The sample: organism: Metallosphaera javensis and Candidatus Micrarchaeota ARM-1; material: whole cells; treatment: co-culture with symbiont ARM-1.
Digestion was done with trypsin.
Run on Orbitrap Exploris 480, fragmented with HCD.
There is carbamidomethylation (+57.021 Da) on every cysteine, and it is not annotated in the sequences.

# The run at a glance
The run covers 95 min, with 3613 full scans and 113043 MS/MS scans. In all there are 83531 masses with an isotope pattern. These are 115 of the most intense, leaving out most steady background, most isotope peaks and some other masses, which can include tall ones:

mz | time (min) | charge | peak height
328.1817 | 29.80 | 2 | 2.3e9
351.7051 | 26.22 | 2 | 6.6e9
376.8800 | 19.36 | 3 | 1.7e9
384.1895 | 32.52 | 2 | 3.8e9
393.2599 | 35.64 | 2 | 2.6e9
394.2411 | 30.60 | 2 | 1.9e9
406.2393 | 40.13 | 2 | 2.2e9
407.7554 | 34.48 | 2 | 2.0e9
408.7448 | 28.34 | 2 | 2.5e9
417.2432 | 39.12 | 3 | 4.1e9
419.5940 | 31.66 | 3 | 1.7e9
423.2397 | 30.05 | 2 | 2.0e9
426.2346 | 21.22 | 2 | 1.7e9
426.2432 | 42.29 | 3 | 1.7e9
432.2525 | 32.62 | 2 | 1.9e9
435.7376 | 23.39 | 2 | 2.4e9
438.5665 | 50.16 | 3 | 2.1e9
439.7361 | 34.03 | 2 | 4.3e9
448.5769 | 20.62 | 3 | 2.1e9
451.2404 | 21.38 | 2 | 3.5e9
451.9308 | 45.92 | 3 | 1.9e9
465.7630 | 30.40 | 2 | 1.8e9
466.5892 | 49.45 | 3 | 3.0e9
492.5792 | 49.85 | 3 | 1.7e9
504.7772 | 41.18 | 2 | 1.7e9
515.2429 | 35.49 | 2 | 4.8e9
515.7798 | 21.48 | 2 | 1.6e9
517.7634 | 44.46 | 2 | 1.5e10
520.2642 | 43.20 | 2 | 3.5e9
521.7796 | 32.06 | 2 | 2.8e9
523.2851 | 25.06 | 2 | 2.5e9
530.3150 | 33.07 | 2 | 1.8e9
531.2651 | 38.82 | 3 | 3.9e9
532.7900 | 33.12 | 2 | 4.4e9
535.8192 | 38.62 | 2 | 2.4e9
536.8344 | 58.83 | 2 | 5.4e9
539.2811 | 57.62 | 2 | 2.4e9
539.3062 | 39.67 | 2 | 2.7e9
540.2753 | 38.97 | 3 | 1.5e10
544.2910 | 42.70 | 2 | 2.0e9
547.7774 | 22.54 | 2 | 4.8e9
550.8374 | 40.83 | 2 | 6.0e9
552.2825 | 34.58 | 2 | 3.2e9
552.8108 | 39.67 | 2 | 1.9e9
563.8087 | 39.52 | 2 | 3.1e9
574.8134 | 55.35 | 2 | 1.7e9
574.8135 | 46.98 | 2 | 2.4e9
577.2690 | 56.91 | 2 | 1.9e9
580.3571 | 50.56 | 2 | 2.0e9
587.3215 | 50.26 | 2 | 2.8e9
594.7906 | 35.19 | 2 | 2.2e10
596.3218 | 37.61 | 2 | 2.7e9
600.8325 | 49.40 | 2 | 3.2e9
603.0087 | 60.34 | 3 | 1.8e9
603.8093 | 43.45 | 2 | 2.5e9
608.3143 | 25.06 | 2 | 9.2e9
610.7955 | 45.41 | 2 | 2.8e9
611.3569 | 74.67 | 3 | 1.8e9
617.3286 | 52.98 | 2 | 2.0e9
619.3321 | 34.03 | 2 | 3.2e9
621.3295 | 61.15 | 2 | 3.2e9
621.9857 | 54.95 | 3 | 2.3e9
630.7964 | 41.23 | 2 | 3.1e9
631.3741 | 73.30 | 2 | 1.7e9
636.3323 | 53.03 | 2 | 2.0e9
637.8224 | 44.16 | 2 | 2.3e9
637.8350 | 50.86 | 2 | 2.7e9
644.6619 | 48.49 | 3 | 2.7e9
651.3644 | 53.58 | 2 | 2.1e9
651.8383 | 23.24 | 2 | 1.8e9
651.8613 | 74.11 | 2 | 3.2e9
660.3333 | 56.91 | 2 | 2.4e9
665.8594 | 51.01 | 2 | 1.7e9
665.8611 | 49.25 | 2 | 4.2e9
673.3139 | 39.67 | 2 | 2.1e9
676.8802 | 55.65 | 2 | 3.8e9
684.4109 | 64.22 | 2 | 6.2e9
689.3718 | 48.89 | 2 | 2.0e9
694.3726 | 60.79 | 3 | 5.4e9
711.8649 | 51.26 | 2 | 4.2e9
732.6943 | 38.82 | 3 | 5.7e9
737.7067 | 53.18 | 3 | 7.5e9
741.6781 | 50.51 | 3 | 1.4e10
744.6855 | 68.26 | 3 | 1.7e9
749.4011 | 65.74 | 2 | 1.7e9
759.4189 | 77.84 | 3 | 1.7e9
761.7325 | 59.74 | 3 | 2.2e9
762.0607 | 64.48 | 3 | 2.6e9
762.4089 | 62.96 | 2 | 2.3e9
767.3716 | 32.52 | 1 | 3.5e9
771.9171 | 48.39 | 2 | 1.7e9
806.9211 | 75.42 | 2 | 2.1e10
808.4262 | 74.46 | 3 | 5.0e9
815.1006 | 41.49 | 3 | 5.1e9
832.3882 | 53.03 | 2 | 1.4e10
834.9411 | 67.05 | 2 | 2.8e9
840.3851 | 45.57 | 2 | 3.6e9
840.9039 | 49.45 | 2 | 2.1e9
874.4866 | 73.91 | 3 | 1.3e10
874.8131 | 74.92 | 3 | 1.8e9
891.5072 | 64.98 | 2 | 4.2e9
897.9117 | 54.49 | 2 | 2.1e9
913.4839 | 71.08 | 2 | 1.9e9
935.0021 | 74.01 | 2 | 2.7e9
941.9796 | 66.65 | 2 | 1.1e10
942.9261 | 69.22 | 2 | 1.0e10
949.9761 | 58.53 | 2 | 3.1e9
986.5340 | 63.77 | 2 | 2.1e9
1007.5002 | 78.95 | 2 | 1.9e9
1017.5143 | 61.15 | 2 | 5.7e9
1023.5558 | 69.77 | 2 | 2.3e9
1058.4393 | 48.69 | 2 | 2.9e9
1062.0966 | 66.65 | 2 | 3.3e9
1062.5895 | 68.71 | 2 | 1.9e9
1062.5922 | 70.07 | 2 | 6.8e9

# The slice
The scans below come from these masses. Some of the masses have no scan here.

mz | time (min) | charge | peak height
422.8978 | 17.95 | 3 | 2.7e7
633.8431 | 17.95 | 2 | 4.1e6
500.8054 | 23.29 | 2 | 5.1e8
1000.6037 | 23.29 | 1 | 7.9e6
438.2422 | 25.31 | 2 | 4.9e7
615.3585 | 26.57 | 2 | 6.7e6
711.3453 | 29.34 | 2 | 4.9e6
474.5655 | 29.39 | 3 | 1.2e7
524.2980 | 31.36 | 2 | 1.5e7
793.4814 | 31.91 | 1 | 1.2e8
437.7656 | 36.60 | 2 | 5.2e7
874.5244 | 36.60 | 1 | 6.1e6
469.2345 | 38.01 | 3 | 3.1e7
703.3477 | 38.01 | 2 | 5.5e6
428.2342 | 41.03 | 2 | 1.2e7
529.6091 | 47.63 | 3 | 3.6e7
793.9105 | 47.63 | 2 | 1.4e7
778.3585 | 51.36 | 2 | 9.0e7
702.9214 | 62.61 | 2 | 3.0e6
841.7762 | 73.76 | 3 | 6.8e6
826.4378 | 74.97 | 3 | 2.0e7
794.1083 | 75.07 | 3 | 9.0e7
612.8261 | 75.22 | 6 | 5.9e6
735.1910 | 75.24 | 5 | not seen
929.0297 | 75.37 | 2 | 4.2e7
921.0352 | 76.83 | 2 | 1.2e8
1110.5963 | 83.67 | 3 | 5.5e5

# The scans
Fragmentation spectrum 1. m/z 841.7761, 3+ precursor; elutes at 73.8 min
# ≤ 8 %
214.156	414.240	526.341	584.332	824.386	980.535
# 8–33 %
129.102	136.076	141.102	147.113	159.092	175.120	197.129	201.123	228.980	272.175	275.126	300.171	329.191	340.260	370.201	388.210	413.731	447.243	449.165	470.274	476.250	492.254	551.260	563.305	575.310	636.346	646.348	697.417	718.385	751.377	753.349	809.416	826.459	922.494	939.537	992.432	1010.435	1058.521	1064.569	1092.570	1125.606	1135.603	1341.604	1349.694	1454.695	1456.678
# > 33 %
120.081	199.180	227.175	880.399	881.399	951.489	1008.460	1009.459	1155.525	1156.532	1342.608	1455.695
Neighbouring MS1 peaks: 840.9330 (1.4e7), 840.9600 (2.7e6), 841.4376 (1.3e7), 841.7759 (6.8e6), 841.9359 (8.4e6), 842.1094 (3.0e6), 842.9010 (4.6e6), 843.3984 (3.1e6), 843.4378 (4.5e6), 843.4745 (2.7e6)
Peptide: HHLPVLELADQ(deam)LSFLYAVNSQK
Conf.: 0.55
Marked peaks:
imm. F: 120.081
y1-H2O: 129.102
imm. Y: 136.076
y1: 147.113
b2: 275.126
b3-H2O: 370.201
b3: 388.210
b7 2+: 413.731
b8 2+: 470.274
y4: 476.250
b10 2+: 563.305
y5: 575.310
b5: 584.332
y6: 646.348
b6: 697.417
y7: 809.416
b7: 826.459
y8: 922.494
b8: 939.537
b10: 1125.606

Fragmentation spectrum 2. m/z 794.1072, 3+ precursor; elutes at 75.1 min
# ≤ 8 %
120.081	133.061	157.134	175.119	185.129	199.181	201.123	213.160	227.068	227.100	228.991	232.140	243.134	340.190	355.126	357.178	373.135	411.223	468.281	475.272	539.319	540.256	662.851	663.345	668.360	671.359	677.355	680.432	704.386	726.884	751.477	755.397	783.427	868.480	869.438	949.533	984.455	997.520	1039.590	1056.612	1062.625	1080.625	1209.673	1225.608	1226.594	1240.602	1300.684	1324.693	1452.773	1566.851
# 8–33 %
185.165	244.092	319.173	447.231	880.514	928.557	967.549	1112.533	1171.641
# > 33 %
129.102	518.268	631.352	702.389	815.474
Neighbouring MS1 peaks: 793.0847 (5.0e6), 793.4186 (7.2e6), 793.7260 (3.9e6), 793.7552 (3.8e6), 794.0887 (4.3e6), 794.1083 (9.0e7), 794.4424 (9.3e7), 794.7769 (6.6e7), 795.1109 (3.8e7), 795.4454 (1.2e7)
Peptide: LVKPELAESLEDQLIALAQSGR
Conf.: 0.99
Marked peaks:
int. LA-CO: 157.134
y1: 175.119
int. LA: 185.129
a2: 185.165
int. SL: 201.123
b2: 213.160
y2: 232.140
int. EL: 243.134
int. DQ: 244.092
y3: 319.173
int. PEL: 340.190
int. EDQ-H2O: 355.126
int. DQL: 357.178
int. EDQ: 373.135
int. PELA: 411.223
y4: 447.231
int. KPEL: 468.281
b9-H2O 2+: 475.272
y5: 518.268
y6: 631.352
b12 2+: 662.851
b6: 680.432
y7: 702.389
b13 2+: 726.884
b7: 751.477
b14 2+: 783.427
y8: 815.474
b8: 880.514
y9: 928.557
b9-H2O: 949.533
b9: 967.549
y10-NH3: 1039.590
y10: 1056.612
b10-H2O: 1062.625
b10: 1080.625
y11: 1171.641
b11: 1209.673
y12: 1300.684
b12: 1324.693
b13: 1452.773

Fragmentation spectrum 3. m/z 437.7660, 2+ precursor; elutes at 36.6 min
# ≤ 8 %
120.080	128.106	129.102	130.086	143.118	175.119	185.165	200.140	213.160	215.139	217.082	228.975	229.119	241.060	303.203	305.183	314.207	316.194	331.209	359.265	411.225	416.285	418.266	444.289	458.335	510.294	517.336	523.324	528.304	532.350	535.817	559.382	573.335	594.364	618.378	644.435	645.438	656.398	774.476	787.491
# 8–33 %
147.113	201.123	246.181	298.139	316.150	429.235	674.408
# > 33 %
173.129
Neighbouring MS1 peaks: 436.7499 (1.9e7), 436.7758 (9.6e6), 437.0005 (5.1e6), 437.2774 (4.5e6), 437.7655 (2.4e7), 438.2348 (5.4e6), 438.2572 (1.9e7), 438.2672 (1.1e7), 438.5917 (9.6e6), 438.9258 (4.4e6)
Peptide: SLDTVLVK
Conf.: 0.99
Marked peaks:
y1-H2O: 129.102
y1-NH3: 130.086
y1: 147.113
a2: 173.129
int. VL-CO: 185.165
b2: 201.123
int. VL: 213.160
int. DT: 217.082
int. LD: 229.119
y2: 246.181
b3-H2O: 298.139
int. TVL: 314.207
b3: 316.150
y3: 359.265
int. LDTV: 429.235
y4: 458.335
y5: 559.382
y6-H2O: 656.398
y6: 674.408
y7: 787.491

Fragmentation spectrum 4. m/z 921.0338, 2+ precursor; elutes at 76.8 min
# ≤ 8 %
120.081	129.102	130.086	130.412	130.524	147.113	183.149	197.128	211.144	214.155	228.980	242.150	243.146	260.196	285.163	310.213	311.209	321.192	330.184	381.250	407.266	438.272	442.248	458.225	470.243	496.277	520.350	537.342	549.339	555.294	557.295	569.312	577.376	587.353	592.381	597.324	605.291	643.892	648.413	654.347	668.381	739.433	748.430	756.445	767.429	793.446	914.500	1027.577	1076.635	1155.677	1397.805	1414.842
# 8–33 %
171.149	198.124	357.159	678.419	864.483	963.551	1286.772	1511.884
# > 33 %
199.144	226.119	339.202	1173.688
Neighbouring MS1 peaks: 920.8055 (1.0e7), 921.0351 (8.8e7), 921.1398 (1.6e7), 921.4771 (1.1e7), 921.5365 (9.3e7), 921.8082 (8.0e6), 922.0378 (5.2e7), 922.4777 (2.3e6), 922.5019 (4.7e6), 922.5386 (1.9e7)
Peptide: VVMPQLPIVADTGLFLK
Conf.: 0.99
Marked peaks:
imm. F: 120.081
y1-H2O: 129.102
y1-NH3: 130.086
y1: 147.113
a2: 171.149
int. LP-CO: 183.149
int. PQ-CO: 198.124
b2: 199.144
int. LP: 211.144
int. QL-CO: 214.155
int. PQ: 226.119
int. QL: 242.150
y2: 260.196
int. PIV: 310.213
b3: 330.184
int. PQL: 339.202
int. MPQ: 357.159
int. PIVA: 381.250
y3: 407.266
int. MPQL: 470.243
int. PIVAD: 496.277
y4: 520.350
int. PQLPI: 549.339
b5: 555.294
y5: 577.376
y11 2+: 587.353
int. PIVADT: 597.324
y12 2+: 643.892
int. PQLPIV: 648.413
b6: 668.381
y6: 678.419
y14 2+: 756.445
y7: 793.446
y8: 864.483
y9: 963.551
y10: 1076.635
y11-H2O: 1155.677
y11: 1173.688
y12: 1286.772
y13-NH3: 1397.805
y13: 1414.842
y14: 1511.884

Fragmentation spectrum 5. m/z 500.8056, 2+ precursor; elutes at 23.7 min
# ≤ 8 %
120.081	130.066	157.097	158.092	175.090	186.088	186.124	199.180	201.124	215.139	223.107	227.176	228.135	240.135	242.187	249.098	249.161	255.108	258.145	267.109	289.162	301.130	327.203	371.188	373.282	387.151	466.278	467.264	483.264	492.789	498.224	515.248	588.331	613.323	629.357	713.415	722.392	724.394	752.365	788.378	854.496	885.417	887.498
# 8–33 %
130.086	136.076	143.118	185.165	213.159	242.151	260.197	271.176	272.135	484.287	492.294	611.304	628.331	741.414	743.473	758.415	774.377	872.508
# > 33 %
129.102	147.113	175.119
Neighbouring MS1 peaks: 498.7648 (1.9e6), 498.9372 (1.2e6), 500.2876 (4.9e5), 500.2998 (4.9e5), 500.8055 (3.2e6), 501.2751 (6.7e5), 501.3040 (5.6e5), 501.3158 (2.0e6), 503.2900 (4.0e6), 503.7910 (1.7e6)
Peptide: QEEKLIIK
Conf.: 0.75
Marked peaks:
y1-H2O: 129.102
y1-NH3: 130.086
y1: 147.113
y2-H2O: 242.187
y2: 260.197
y3: 373.282
b3: 387.151
p-NH3 2+: 492.294
b4-NH3: 498.224
b4: 515.248
b5-NH3: 611.304
b5: 628.331
a6: 713.415
b6-NH3: 724.394
b6: 741.414
b7: 854.496

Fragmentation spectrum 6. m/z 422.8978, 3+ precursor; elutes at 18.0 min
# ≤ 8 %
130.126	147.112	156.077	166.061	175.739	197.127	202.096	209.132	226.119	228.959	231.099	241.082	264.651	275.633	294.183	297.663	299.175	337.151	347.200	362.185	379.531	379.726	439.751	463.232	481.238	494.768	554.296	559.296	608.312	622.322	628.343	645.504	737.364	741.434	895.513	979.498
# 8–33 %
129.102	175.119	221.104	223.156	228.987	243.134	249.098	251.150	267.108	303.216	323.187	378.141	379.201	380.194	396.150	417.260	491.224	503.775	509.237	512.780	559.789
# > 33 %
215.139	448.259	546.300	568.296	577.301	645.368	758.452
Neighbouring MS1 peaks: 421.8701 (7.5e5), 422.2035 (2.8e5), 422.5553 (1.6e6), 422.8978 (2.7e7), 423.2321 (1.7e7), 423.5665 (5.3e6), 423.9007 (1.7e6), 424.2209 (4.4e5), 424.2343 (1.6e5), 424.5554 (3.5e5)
Peptide: IEEHLKLDNR
Conf.: 0.99
Marked peaks:
y1: 175.119
a2: 215.139
int. HL-CO: 223.156
b2: 243.134
int. EH-H2O: 249.098
int. HL: 251.150
int. EH: 267.108
y7 3+: 299.175
y5 2+: 323.187
int. EHL-H2O: 362.185
int. EEH-H2O: 378.141
y6 2+: 379.726
int. EHL: 380.194
int. EEH: 396.150
y7 2+: 448.259
a4: 481.238
b4-H2O: 491.224
y8-H2O 2+: 503.775
b4: 509.237
y8 2+: 512.780
y9-H2O 2+: 568.296
y9 2+: 577.301
b5: 622.322
y5-NH3: 628.343
y5: 645.368
y6: 758.452
y7: 895.513

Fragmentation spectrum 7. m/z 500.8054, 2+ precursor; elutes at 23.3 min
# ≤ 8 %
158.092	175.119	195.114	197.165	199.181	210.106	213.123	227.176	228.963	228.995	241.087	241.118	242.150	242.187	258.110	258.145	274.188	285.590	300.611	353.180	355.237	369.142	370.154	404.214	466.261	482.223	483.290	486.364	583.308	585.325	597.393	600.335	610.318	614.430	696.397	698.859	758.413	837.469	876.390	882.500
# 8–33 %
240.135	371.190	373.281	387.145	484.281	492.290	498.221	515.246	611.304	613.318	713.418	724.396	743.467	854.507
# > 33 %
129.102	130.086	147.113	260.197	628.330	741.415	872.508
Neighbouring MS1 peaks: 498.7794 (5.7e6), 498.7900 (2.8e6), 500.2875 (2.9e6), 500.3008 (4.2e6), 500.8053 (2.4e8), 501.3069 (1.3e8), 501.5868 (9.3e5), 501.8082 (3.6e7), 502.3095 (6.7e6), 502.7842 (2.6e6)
Peptide: QEEKLIIK
Conf.: 0.90
Marked peaks:
y1-H2O: 129.102
y1-NH3: 130.086
y1: 147.113
int. LI-CO: 199.181
int. LI: 227.176
int. EK-H2O: 240.135
y2-H2O: 242.187
b2: 258.110
int. EK: 258.145
y2: 260.197
b3-H2O: 369.142
y3: 373.281
y4: 486.364
p-NH3 2+: 492.290
b4-NH3: 498.221
b4: 515.246
a5: 600.335
b5-H2O: 610.318
b5-NH3: 611.304
b5: 628.330
a6: 713.418
b6: 741.415
b7-NH3: 837.469
b7: 854.507

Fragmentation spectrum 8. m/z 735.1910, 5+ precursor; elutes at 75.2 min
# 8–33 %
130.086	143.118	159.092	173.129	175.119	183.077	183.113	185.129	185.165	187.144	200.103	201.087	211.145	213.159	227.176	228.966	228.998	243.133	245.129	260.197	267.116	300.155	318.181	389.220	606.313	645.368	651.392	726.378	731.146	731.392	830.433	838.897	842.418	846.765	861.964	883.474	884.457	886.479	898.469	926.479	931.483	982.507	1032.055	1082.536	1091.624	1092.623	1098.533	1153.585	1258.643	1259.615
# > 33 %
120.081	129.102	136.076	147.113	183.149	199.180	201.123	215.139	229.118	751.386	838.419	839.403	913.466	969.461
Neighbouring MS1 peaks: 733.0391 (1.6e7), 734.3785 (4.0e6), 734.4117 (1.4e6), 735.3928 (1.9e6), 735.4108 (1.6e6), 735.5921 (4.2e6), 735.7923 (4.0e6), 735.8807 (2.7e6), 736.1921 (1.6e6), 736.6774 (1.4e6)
Peptide: LDIDQLRLEDLDAVVLTHAHLDHSGMIPFLFK
Conf.: 0.60
Marked peaks:
imm. F: 120.081
y1-H2O: 129.102
y1-NH3: 130.086
y1: 147.113
a2: 201.123
b2: 229.118
int. LDA: 300.155
b10 2+: 606.313
y5: 651.392
b25 3+: 926.479
y17 2+: 982.507
y18 2+: 1032.055

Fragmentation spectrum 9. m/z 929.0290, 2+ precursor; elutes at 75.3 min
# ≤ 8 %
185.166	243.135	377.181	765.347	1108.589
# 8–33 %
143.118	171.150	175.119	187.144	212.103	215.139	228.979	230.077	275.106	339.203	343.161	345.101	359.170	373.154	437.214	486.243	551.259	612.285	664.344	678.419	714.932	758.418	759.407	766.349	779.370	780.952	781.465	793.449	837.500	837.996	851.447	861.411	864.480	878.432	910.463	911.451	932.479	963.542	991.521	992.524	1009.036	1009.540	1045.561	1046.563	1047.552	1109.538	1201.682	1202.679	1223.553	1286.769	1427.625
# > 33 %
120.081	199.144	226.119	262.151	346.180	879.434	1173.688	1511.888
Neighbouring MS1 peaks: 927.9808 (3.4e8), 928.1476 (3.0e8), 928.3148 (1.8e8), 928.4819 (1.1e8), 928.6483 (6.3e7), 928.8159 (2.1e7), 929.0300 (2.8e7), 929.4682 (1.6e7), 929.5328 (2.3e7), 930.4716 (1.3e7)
Compared with scan 4, this peptide measures about 15.99 Da heavier. Recurring here: that scan's b2, y6, y7, y8, y9, y11, y12 and y14. Shifted by that mass: scan 4's b3 to 346.180.
Peptide: VVM(ox)PQLPIVADTGLFLK
Conf.: 0.99
Marked peaks:
imm. F: 120.081
a2: 171.150
b2: 199.144
int. PQL: 339.203
b3: 346.180
int. M(ox)PQ: 373.154
y6: 678.419
y7: 793.449
y8: 864.480
y9: 963.542
y11: 1173.688
y12: 1286.769
y14: 1511.888

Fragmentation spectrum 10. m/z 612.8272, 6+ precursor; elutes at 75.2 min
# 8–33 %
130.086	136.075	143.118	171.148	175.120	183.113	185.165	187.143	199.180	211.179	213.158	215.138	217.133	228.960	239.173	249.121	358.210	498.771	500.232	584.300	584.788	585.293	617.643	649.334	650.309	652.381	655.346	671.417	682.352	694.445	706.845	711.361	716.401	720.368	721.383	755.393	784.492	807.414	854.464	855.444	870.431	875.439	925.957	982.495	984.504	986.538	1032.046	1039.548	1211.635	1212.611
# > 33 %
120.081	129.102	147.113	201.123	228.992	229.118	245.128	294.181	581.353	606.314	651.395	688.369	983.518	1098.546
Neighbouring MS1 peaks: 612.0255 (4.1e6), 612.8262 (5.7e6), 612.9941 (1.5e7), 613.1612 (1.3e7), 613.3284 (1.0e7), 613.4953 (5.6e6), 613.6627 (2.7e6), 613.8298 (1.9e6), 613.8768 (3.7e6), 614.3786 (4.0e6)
Peptide: LDIDQLRLEDLDAVVLTHAHLDHSGMIPFLFK
Conf.: 0.90
Marked peaks:
imm. F: 120.081
y1-H2O: 129.102
y1-NH3: 130.086
y1: 147.113
int. VL-CO: 185.165
int. LT-CO: 187.143
a2: 201.123
int. VL: 213.158
int. LT: 215.138
int. PF-CO: 217.133
b2: 229.118
int. PF: 245.128
y2: 294.181
int. IPF: 358.210
b5: 585.293
b10 2+: 606.314
y16 3+: 617.643
y5: 651.395
y17 3+: 655.346
y18 3+: 688.369
b12-H2O 2+: 711.361
b12 2+: 720.368
y19 3+: 721.383
b7: 854.464
y15 2+: 875.439
y16 2+: 925.957
y17 2+: 982.495
y18 2+: 1032.046
y9: 1039.548
b10: 1211.635

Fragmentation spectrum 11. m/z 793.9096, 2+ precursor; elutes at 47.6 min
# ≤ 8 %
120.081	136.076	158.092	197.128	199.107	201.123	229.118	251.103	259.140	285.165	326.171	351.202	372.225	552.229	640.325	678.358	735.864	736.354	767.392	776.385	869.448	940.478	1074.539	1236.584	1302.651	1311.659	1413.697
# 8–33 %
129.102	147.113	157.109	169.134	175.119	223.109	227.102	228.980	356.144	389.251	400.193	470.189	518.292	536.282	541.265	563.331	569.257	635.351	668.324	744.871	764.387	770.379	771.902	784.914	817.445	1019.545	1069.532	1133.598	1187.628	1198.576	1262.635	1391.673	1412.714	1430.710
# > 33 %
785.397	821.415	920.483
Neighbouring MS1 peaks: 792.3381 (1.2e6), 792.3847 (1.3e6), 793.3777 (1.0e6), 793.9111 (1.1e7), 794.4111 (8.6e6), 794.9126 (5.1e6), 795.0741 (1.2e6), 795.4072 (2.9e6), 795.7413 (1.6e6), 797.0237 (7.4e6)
Peptide: RQDLQEVAEELTR
Conf.: 0.99
Marked peaks:
y1-H2O: 157.109
y1-NH3: 158.092
y1: 175.119
int. DL-CO: 201.123
int. DL: 229.118
y2-NH3: 259.140
b2: 285.165
y3-NH3: 372.225
y3: 389.251
b3: 400.193
y4: 518.292
b6: 770.379
p-H2O 2+: 784.914
p-NH3 2+: 785.397
y7: 817.445
b7: 869.448
b8: 940.478
b9: 1069.532
y9: 1074.539
y10: 1187.628
b10: 1198.576
y11: 1302.651
b11: 1311.659
b12: 1412.714
y12-NH3: 1413.697
y12: 1430.710
Probably mixed in: VPEENVVGEVGQGFK (2+), giving y1 147.113, b2 197.128, b3 326.171, y3 351.202, y5 536.282, b5 569.257, y6 635.351, b6 668.324, b7 767.392, y8 821.415, y9 920.483, y11 1133.598, y12 1262.635, y13 1391.673

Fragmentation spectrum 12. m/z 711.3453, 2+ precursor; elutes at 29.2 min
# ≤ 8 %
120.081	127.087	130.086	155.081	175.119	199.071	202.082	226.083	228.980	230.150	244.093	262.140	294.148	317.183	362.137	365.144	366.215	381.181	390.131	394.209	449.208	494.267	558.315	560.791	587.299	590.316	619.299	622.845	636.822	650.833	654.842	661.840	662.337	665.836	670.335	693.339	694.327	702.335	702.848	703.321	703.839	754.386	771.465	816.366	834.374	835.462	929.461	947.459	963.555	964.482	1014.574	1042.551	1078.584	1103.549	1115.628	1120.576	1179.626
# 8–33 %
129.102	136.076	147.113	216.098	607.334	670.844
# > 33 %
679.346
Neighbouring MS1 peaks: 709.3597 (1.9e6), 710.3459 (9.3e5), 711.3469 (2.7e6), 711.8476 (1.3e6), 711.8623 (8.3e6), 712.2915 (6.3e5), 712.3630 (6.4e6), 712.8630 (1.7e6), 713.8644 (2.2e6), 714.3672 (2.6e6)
Peptide: GPM(ox)GVIEDERFR
Conf.: 0.90
Marked peaks:
imm. F: 120.081
a2: 127.087
b2: 155.081
y1: 175.119
b5-CH4SO: 394.209
y9 2+: 560.791
y4: 607.334
p-CH4SO 2+: 679.346
p-H2O 2+: 702.335
y6-NH3: 834.374
y7-NH3: 947.459
y7: 964.482
y9-NH3: 1103.549
y9: 1120.576

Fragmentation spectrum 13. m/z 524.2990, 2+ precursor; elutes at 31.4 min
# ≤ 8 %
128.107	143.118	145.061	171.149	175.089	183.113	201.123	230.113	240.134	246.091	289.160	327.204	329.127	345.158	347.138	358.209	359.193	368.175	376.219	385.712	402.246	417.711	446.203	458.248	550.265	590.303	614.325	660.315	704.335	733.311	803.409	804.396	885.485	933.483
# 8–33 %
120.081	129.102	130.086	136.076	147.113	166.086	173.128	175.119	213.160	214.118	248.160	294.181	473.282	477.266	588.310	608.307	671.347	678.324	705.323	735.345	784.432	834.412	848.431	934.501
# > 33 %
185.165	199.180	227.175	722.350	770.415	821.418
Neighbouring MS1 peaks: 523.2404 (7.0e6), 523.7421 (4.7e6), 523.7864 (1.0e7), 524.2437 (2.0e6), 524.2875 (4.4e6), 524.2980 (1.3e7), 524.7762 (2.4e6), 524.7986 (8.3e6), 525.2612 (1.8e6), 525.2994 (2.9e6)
Peptide: ILVNMTQTK
Conf.: 0.99
Marked peaks:
y1-H2O: 129.102
y1-NH3: 130.086
y1: 147.113
a2: 199.180
int. VN: 214.118
b2: 227.175
int. TQ: 230.113
int. NM: 246.091
y2: 248.160
int. LVN: 327.204
int. NMT-H2O: 329.127
int. VNM: 345.158
int. NMT: 347.138
y3-H2O: 358.209
y3-NH3: 359.193
y3: 376.219
y4: 477.266
y5: 608.307
y6-H2O: 704.335
y6-NH3: 705.323
y6: 722.350
y7-H2O: 803.409
y7-NH3: 804.396
y7: 821.418
y8: 934.501
Probably mixed in: LVVM(ox)DAINR (2+), giving y1 175.119, b2 213.160, y2 289.160, y3 402.246, y4 473.282, y5 588.310, y6 735.345, y7 834.412, y8 933.483

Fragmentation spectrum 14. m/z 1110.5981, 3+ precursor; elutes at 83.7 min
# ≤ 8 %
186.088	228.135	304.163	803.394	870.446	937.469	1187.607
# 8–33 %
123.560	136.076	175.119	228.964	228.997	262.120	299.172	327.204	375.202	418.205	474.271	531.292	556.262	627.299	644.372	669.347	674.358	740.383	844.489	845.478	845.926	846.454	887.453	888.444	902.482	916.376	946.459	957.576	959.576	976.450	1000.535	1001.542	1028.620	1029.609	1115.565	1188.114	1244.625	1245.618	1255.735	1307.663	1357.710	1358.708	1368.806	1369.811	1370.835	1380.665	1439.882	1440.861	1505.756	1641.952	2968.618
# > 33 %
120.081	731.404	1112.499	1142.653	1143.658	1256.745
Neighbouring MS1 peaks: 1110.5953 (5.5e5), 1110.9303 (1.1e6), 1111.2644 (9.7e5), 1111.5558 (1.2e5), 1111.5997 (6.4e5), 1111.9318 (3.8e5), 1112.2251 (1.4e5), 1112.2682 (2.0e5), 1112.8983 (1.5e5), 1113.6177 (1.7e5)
Peptide: LPESELAFLDEIFNANSAILNALLSLLNER
Conf.: 0.90
Marked peaks:
imm. F: 120.081
y1: 175.119
int. LNA: 299.172
y2: 304.163
int. IFN: 375.202
y3: 418.205
y4: 531.292
b5: 556.262
int. PESELA: 627.299
y5: 644.372
b6: 669.347
y6: 731.404
b7: 740.383
y7: 844.489
b8: 887.453
y8: 957.576
b9: 1000.535
b9 isotope: 1001.542
y9: 1028.620
b10: 1115.565
y10: 1142.653
y10 isotope: 1143.658
y11: 1255.735

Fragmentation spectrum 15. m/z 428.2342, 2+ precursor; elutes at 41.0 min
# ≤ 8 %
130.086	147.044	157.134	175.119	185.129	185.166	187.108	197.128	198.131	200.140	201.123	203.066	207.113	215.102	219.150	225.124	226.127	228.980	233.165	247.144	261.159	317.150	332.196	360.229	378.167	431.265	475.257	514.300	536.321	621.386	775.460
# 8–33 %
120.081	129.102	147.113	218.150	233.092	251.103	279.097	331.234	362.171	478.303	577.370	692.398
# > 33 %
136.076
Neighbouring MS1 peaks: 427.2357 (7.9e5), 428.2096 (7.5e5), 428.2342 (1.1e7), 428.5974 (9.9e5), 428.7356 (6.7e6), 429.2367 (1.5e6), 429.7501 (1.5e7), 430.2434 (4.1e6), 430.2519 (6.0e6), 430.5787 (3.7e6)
Peptide: YDVFLAK
Conf.: 0.99
Marked peaks:
imm. F: 120.081
y1-H2O: 129.102
y1-NH3: 130.086
imm. Y: 136.076
y1: 147.113
int. LA-CO: 157.134
int. LA: 185.129
int. DV-CO: 187.108
y2-H2O: 200.140
y2-NH3: 201.123
int. DV: 215.102
y2: 218.150
int. VF-CO: 219.150
int. FL-CO: 233.165
int. VF: 247.144
a2: 251.103
int. FL: 261.159
b2: 279.097
y3: 331.234
int. FLA: 332.196
int. VFL: 360.229
int. DVF: 362.171
b3: 378.167
int. VFLA: 431.265
int. DVFL: 475.257
y4: 478.303
y5: 577.370
y6: 692.398

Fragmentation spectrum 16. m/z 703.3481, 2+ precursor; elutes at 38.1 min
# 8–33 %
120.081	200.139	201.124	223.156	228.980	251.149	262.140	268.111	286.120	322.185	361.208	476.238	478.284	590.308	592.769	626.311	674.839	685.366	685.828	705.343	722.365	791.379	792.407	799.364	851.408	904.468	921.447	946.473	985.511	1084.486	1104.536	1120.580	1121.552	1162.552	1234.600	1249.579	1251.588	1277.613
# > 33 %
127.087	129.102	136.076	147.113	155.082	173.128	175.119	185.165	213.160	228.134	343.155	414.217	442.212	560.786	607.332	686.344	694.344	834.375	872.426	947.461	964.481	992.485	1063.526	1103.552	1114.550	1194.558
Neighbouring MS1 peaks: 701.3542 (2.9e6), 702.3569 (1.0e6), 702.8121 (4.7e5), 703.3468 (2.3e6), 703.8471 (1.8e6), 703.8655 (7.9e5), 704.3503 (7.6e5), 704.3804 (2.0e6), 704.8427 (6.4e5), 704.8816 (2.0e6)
Compared with scan 12, the neutral mass is about 15.99 Da lighter. Shared peaks include that scan's b2, y1, y4, y7, y9 and y9 2+.
Peptide: GPMGVIEDERFR
Conf.: 0.99
Marked peaks:
imm. F: 120.081
a2: 127.087
b2: 155.082
y1: 175.119
b3-H2O: 268.111
b3: 286.120
y2: 322.185
a5: 414.217
b5: 442.212
y3: 478.284
y9 2+: 560.786
y4-NH3: 590.308
y4: 607.332
y10 2+: 626.311
y11 2+: 674.839
p-H2O 2+: 694.344
y5-NH3: 705.343
y5: 722.365
b8: 799.364
y6-NH3: 834.375
y6: 851.408
y7-H2O: 946.473
y7-NH3: 947.461
y7: 964.481
y9-NH3: 1103.552
y9: 1120.580
y10-NH3: 1234.600
Probably mixed in: VLMAAESVESGVSK (2+), giving y1 147.113, b2 213.160, y8 792.407, y9 921.447, y10 992.485, y11 1063.526

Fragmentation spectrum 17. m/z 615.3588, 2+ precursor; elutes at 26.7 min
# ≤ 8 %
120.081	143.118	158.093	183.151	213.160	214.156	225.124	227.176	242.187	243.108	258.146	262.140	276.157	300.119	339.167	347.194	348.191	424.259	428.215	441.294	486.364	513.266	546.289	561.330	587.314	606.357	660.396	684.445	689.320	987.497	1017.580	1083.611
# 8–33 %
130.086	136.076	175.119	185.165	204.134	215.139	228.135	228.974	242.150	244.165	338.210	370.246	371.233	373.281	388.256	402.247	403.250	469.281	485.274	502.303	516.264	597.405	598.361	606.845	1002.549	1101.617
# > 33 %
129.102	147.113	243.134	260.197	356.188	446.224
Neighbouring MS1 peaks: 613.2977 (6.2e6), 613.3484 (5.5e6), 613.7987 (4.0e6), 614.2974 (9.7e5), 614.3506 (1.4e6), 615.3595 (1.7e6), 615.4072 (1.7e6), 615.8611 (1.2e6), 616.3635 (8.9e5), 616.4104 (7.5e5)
Peptide: no peptide assigned

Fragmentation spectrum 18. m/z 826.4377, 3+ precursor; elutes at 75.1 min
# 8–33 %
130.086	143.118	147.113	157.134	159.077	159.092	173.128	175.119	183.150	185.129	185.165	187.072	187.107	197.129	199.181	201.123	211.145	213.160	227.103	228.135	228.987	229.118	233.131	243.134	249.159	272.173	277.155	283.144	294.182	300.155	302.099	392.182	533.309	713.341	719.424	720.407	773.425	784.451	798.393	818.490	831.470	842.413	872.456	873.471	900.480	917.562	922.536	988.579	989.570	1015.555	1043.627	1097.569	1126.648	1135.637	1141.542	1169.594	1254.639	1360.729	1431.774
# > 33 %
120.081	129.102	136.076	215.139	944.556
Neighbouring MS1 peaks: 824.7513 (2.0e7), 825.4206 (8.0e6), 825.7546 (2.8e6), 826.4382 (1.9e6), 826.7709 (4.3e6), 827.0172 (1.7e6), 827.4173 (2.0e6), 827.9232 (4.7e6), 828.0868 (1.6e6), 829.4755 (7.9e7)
Peptide: IEGEDLYLIATAEHPIAALYFK
Conf.: 0.90
Marked peaks:
imm. F: 120.081
y1-H2O: 129.102
y1-NH3: 130.086
imm. Y: 136.076
y1: 147.113
a2: 215.139
b2: 243.134
y2-NH3: 277.155
y2: 294.182
b3: 300.155
int. GED: 302.099
int. DLY: 392.182
y8: 922.536
y12: 1360.729
y13: 1431.774

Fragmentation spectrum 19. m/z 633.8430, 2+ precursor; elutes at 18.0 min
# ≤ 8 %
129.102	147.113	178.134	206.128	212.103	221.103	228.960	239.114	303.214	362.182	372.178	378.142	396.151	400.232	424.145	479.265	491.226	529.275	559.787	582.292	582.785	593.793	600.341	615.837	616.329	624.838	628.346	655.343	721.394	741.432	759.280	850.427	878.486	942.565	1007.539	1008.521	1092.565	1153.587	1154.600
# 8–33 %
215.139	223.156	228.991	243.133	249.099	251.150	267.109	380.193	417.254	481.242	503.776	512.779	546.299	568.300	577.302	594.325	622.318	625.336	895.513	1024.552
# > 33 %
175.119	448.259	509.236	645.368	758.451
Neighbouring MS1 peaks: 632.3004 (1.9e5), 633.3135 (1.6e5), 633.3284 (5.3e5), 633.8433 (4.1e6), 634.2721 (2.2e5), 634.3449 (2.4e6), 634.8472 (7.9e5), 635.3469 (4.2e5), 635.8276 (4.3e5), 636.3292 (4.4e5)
The same neutral mass as scan 6, in a different charge state and at about the same time. Recurring here: that scan's b5, y1, y5, y6, y7, y7 2+, y8 2+ and y9 2+.
Peptide: IEEHLKLDNR
Conf.: 0.98
Marked peaks:
y1: 175.119
a2: 215.139
int. HL-CO: 223.156
int. EH-CO: 239.114
b2: 243.133
int. EH-H2O: 249.099
int. HL: 251.150
int. EH: 267.109
int. EHL-H2O: 362.182
b3: 372.178
int. EEH-H2O: 378.142
int. EHL: 380.193
int. EEH: 396.151
y7 2+: 448.259
a4: 481.242
b4-H2O: 491.226
y8-H2O 2+: 503.776
b4: 509.236
y8 2+: 512.779
y9-H2O 2+: 568.300
y9 2+: 577.302
a5: 594.325
b5: 622.318
p-H2O 2+: 624.838
p-NH3 2+: 625.336
y5-NH3: 628.346
y5: 645.368
y6-NH3: 741.432
y6: 758.451
y7-NH3: 878.486
y7: 895.513
y8: 1024.552
b9: 1092.565
y9: 1153.587
y9 isotope: 1154.600

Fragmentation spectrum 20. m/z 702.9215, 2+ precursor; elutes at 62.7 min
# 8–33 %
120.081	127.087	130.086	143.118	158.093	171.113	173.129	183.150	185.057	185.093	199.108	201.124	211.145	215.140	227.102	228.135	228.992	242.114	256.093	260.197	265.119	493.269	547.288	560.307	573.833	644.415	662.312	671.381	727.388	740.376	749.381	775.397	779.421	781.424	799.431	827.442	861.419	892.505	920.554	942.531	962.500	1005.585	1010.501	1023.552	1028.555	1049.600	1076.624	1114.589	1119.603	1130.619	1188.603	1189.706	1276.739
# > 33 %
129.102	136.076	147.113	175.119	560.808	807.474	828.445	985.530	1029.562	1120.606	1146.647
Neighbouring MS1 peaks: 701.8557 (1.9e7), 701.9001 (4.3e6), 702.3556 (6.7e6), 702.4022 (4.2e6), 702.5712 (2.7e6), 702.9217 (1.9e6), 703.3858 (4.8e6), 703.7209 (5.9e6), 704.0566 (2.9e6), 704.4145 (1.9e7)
Peptide: KSLALLYWALAR
Conf.: 0.99
Marked peaks:
imm. Y: 136.076
y1-NH3: 158.093
y1: 175.119
b2-NH3: 199.108
y6: 779.421
y7: 892.505
y8: 1005.585
y9: 1076.624
y10: 1189.706
y11: 1276.739

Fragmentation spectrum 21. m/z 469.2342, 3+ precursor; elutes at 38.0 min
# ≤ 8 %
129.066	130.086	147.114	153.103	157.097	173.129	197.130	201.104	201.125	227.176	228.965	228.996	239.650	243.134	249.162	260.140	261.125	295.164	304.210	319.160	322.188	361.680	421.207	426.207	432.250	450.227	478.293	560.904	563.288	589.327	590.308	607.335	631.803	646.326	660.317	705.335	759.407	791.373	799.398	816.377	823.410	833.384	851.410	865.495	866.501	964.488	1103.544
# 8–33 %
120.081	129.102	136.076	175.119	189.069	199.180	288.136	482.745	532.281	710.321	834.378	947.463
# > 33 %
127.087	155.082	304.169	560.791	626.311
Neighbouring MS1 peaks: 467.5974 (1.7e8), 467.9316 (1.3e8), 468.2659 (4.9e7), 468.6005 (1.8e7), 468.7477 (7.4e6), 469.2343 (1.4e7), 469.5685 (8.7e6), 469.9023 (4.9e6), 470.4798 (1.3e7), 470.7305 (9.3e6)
The same neutral mass as scan 16, in a different charge state and at about the same time. Recurring here: that scan's y1, y2, y3, y4, y6, y7, y9 2+ and y10 2+.
Peptide: GPMGVIEDERFR
Conf.: 0.99
Marked peaks:
imm. F: 120.081
a2: 127.087
int. GV-CO: 129.102
b2: 155.082
int. GV: 157.097
y1: 175.119
int. MG: 189.069
y3 2+: 239.650
int. IE: 243.134
int. MGV: 288.136
y4-H2O 2+: 295.164
y4 2+: 304.169
y2: 322.188
y5 2+: 361.680
y6 2+: 426.207
y11 3+: 450.227
y3: 478.293
y7 2+: 482.745
y8 2+: 532.281
y9 2+: 560.791
y4-H2O: 589.327
y4-NH3: 590.308
y4: 607.335
y10 2+: 626.311
y5-NH3: 705.335
y6-H2O: 833.384
y6-NH3: 834.378
y6: 851.410
y7-NH3: 947.463
y7: 964.488
y9-NH3: 1103.544

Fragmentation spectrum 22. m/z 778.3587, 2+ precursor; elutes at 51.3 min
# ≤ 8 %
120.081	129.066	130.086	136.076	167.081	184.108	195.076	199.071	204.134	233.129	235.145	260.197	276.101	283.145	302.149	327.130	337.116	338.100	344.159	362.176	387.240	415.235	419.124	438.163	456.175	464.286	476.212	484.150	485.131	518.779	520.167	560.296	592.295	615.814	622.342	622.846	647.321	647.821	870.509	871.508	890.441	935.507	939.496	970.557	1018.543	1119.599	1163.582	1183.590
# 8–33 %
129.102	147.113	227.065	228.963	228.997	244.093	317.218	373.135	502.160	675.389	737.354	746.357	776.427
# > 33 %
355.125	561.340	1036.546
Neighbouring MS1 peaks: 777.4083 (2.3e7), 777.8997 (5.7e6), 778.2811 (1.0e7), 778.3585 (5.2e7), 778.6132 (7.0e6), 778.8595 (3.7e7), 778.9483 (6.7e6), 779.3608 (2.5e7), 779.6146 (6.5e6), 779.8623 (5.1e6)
Peptide: EDQM(ox)PYTNPFGLK
Conf.: 0.99
Marked peaks:
imm. F: 120.081
y1-H2O: 129.102
y1-NH3: 130.086
imm. Y: 136.076
y1: 147.113
b2-H2O: 227.065
int. DQ: 244.093
y2: 260.197
int. QM(ox): 276.101
int. PFG: 302.149
y3: 317.218
b3-H2O: 355.125
b3: 373.135
int. PFGL: 415.235
b4-CH4SO: 456.175
y4: 464.286
int. PYTN: 476.212
b4-H2O: 502.160
y9 2+: 518.779
b4: 520.167
y10-CH4SO 2+: 560.296
y5: 561.340
y10 2+: 592.295
y11-H2O 2+: 647.321
y11-H2O 2+ isotope: 647.821
y6: 675.389
p-CH4SO 2+: 746.357
y7: 776.427
y8: 939.496
y9-H2O: 1018.543
y9: 1036.546
y10: 1183.590

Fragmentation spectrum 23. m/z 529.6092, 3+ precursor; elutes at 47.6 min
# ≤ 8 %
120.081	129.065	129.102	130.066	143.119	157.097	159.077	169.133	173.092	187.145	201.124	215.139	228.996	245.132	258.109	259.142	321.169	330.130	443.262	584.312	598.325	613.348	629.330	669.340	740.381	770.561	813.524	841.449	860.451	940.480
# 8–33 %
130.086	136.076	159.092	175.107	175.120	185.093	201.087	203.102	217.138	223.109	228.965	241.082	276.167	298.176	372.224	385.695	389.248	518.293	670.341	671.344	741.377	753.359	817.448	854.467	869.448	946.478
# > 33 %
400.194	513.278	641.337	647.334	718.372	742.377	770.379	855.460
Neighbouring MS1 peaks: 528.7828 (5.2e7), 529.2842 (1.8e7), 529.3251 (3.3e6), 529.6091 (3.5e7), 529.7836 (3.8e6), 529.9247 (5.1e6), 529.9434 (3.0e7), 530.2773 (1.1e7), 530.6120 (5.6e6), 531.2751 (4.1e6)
The same neutral mass as scan 11, in a different charge state and at about the same time. The peaks in common include scan 11's b3, b6, b7, b8, y1, y3, y4 and y7.
Peptide: RQDLQEVAEELTR
Conf.: 0.99
Marked peaks:
int. AE-CO: 173.092
y1: 175.120
int. LT-CO: 187.145
int. AE: 201.087
int. LT: 215.139
int. QE: 258.109
y2-NH3: 259.142
y2: 276.167
b5 2+: 321.169
int. AEE: 330.130
y3-NH3: 372.224
b6 2+: 385.695
y3: 389.248
b3: 400.194
b4: 513.278
y4: 518.293
y5-H2O: 629.330
b5: 641.337
y5: 647.334
y6: 718.372
b6-NH3: 753.359
b6: 770.379
y7: 817.448
a7: 841.449
b7: 869.448
b8: 940.480
y8: 946.478

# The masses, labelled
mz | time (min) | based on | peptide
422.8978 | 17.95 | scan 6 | IEEHLKLDNR
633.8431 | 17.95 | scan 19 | IEEHLKLDNR
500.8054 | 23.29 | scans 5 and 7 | QEEKLIIK
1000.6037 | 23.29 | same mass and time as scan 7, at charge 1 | QEEKLIIK
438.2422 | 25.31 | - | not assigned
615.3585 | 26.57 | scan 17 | not assigned
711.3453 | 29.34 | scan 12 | GPM(ox)GVIEDERFR
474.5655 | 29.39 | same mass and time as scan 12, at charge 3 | GPM(ox)GVIEDERFR
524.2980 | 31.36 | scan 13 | ILVNMTQTK
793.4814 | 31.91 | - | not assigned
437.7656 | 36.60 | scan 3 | SLDTVLVK
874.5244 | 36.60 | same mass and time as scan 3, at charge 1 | SLDTVLVK
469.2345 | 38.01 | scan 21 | GPMGVIEDERFR
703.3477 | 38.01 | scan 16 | GPMGVIEDERFR
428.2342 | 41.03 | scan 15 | YDVFLAK
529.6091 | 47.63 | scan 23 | RQDLQEVAEELTR
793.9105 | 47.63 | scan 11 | RQDLQEVAEELTR
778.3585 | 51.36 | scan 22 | EDQM(ox)PYTNPFGLK
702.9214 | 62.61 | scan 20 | KSLALLYWALAR
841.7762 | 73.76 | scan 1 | HHLPVLELADQ(deam)LSFLYAVNSQK (uncertain)
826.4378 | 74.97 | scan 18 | IEGEDLYLIATAEHPIAALYFK
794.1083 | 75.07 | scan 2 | LVKPELAESLEDQLIALAQSGR
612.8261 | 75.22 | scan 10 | LDIDQLRLEDLDAVVLTHAHLDHSGMIPFLFK
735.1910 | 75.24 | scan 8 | LDIDQLRLEDLDAVVLTHAHLDHSGMIPFLFK (uncertain)
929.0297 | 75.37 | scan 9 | VVM(ox)PQLPIVADTGLFLK
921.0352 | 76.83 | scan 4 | VVMPQLPIVADTGLFLK
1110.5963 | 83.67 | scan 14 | LPESELAFLDEIFNANSAILNALLSLLNER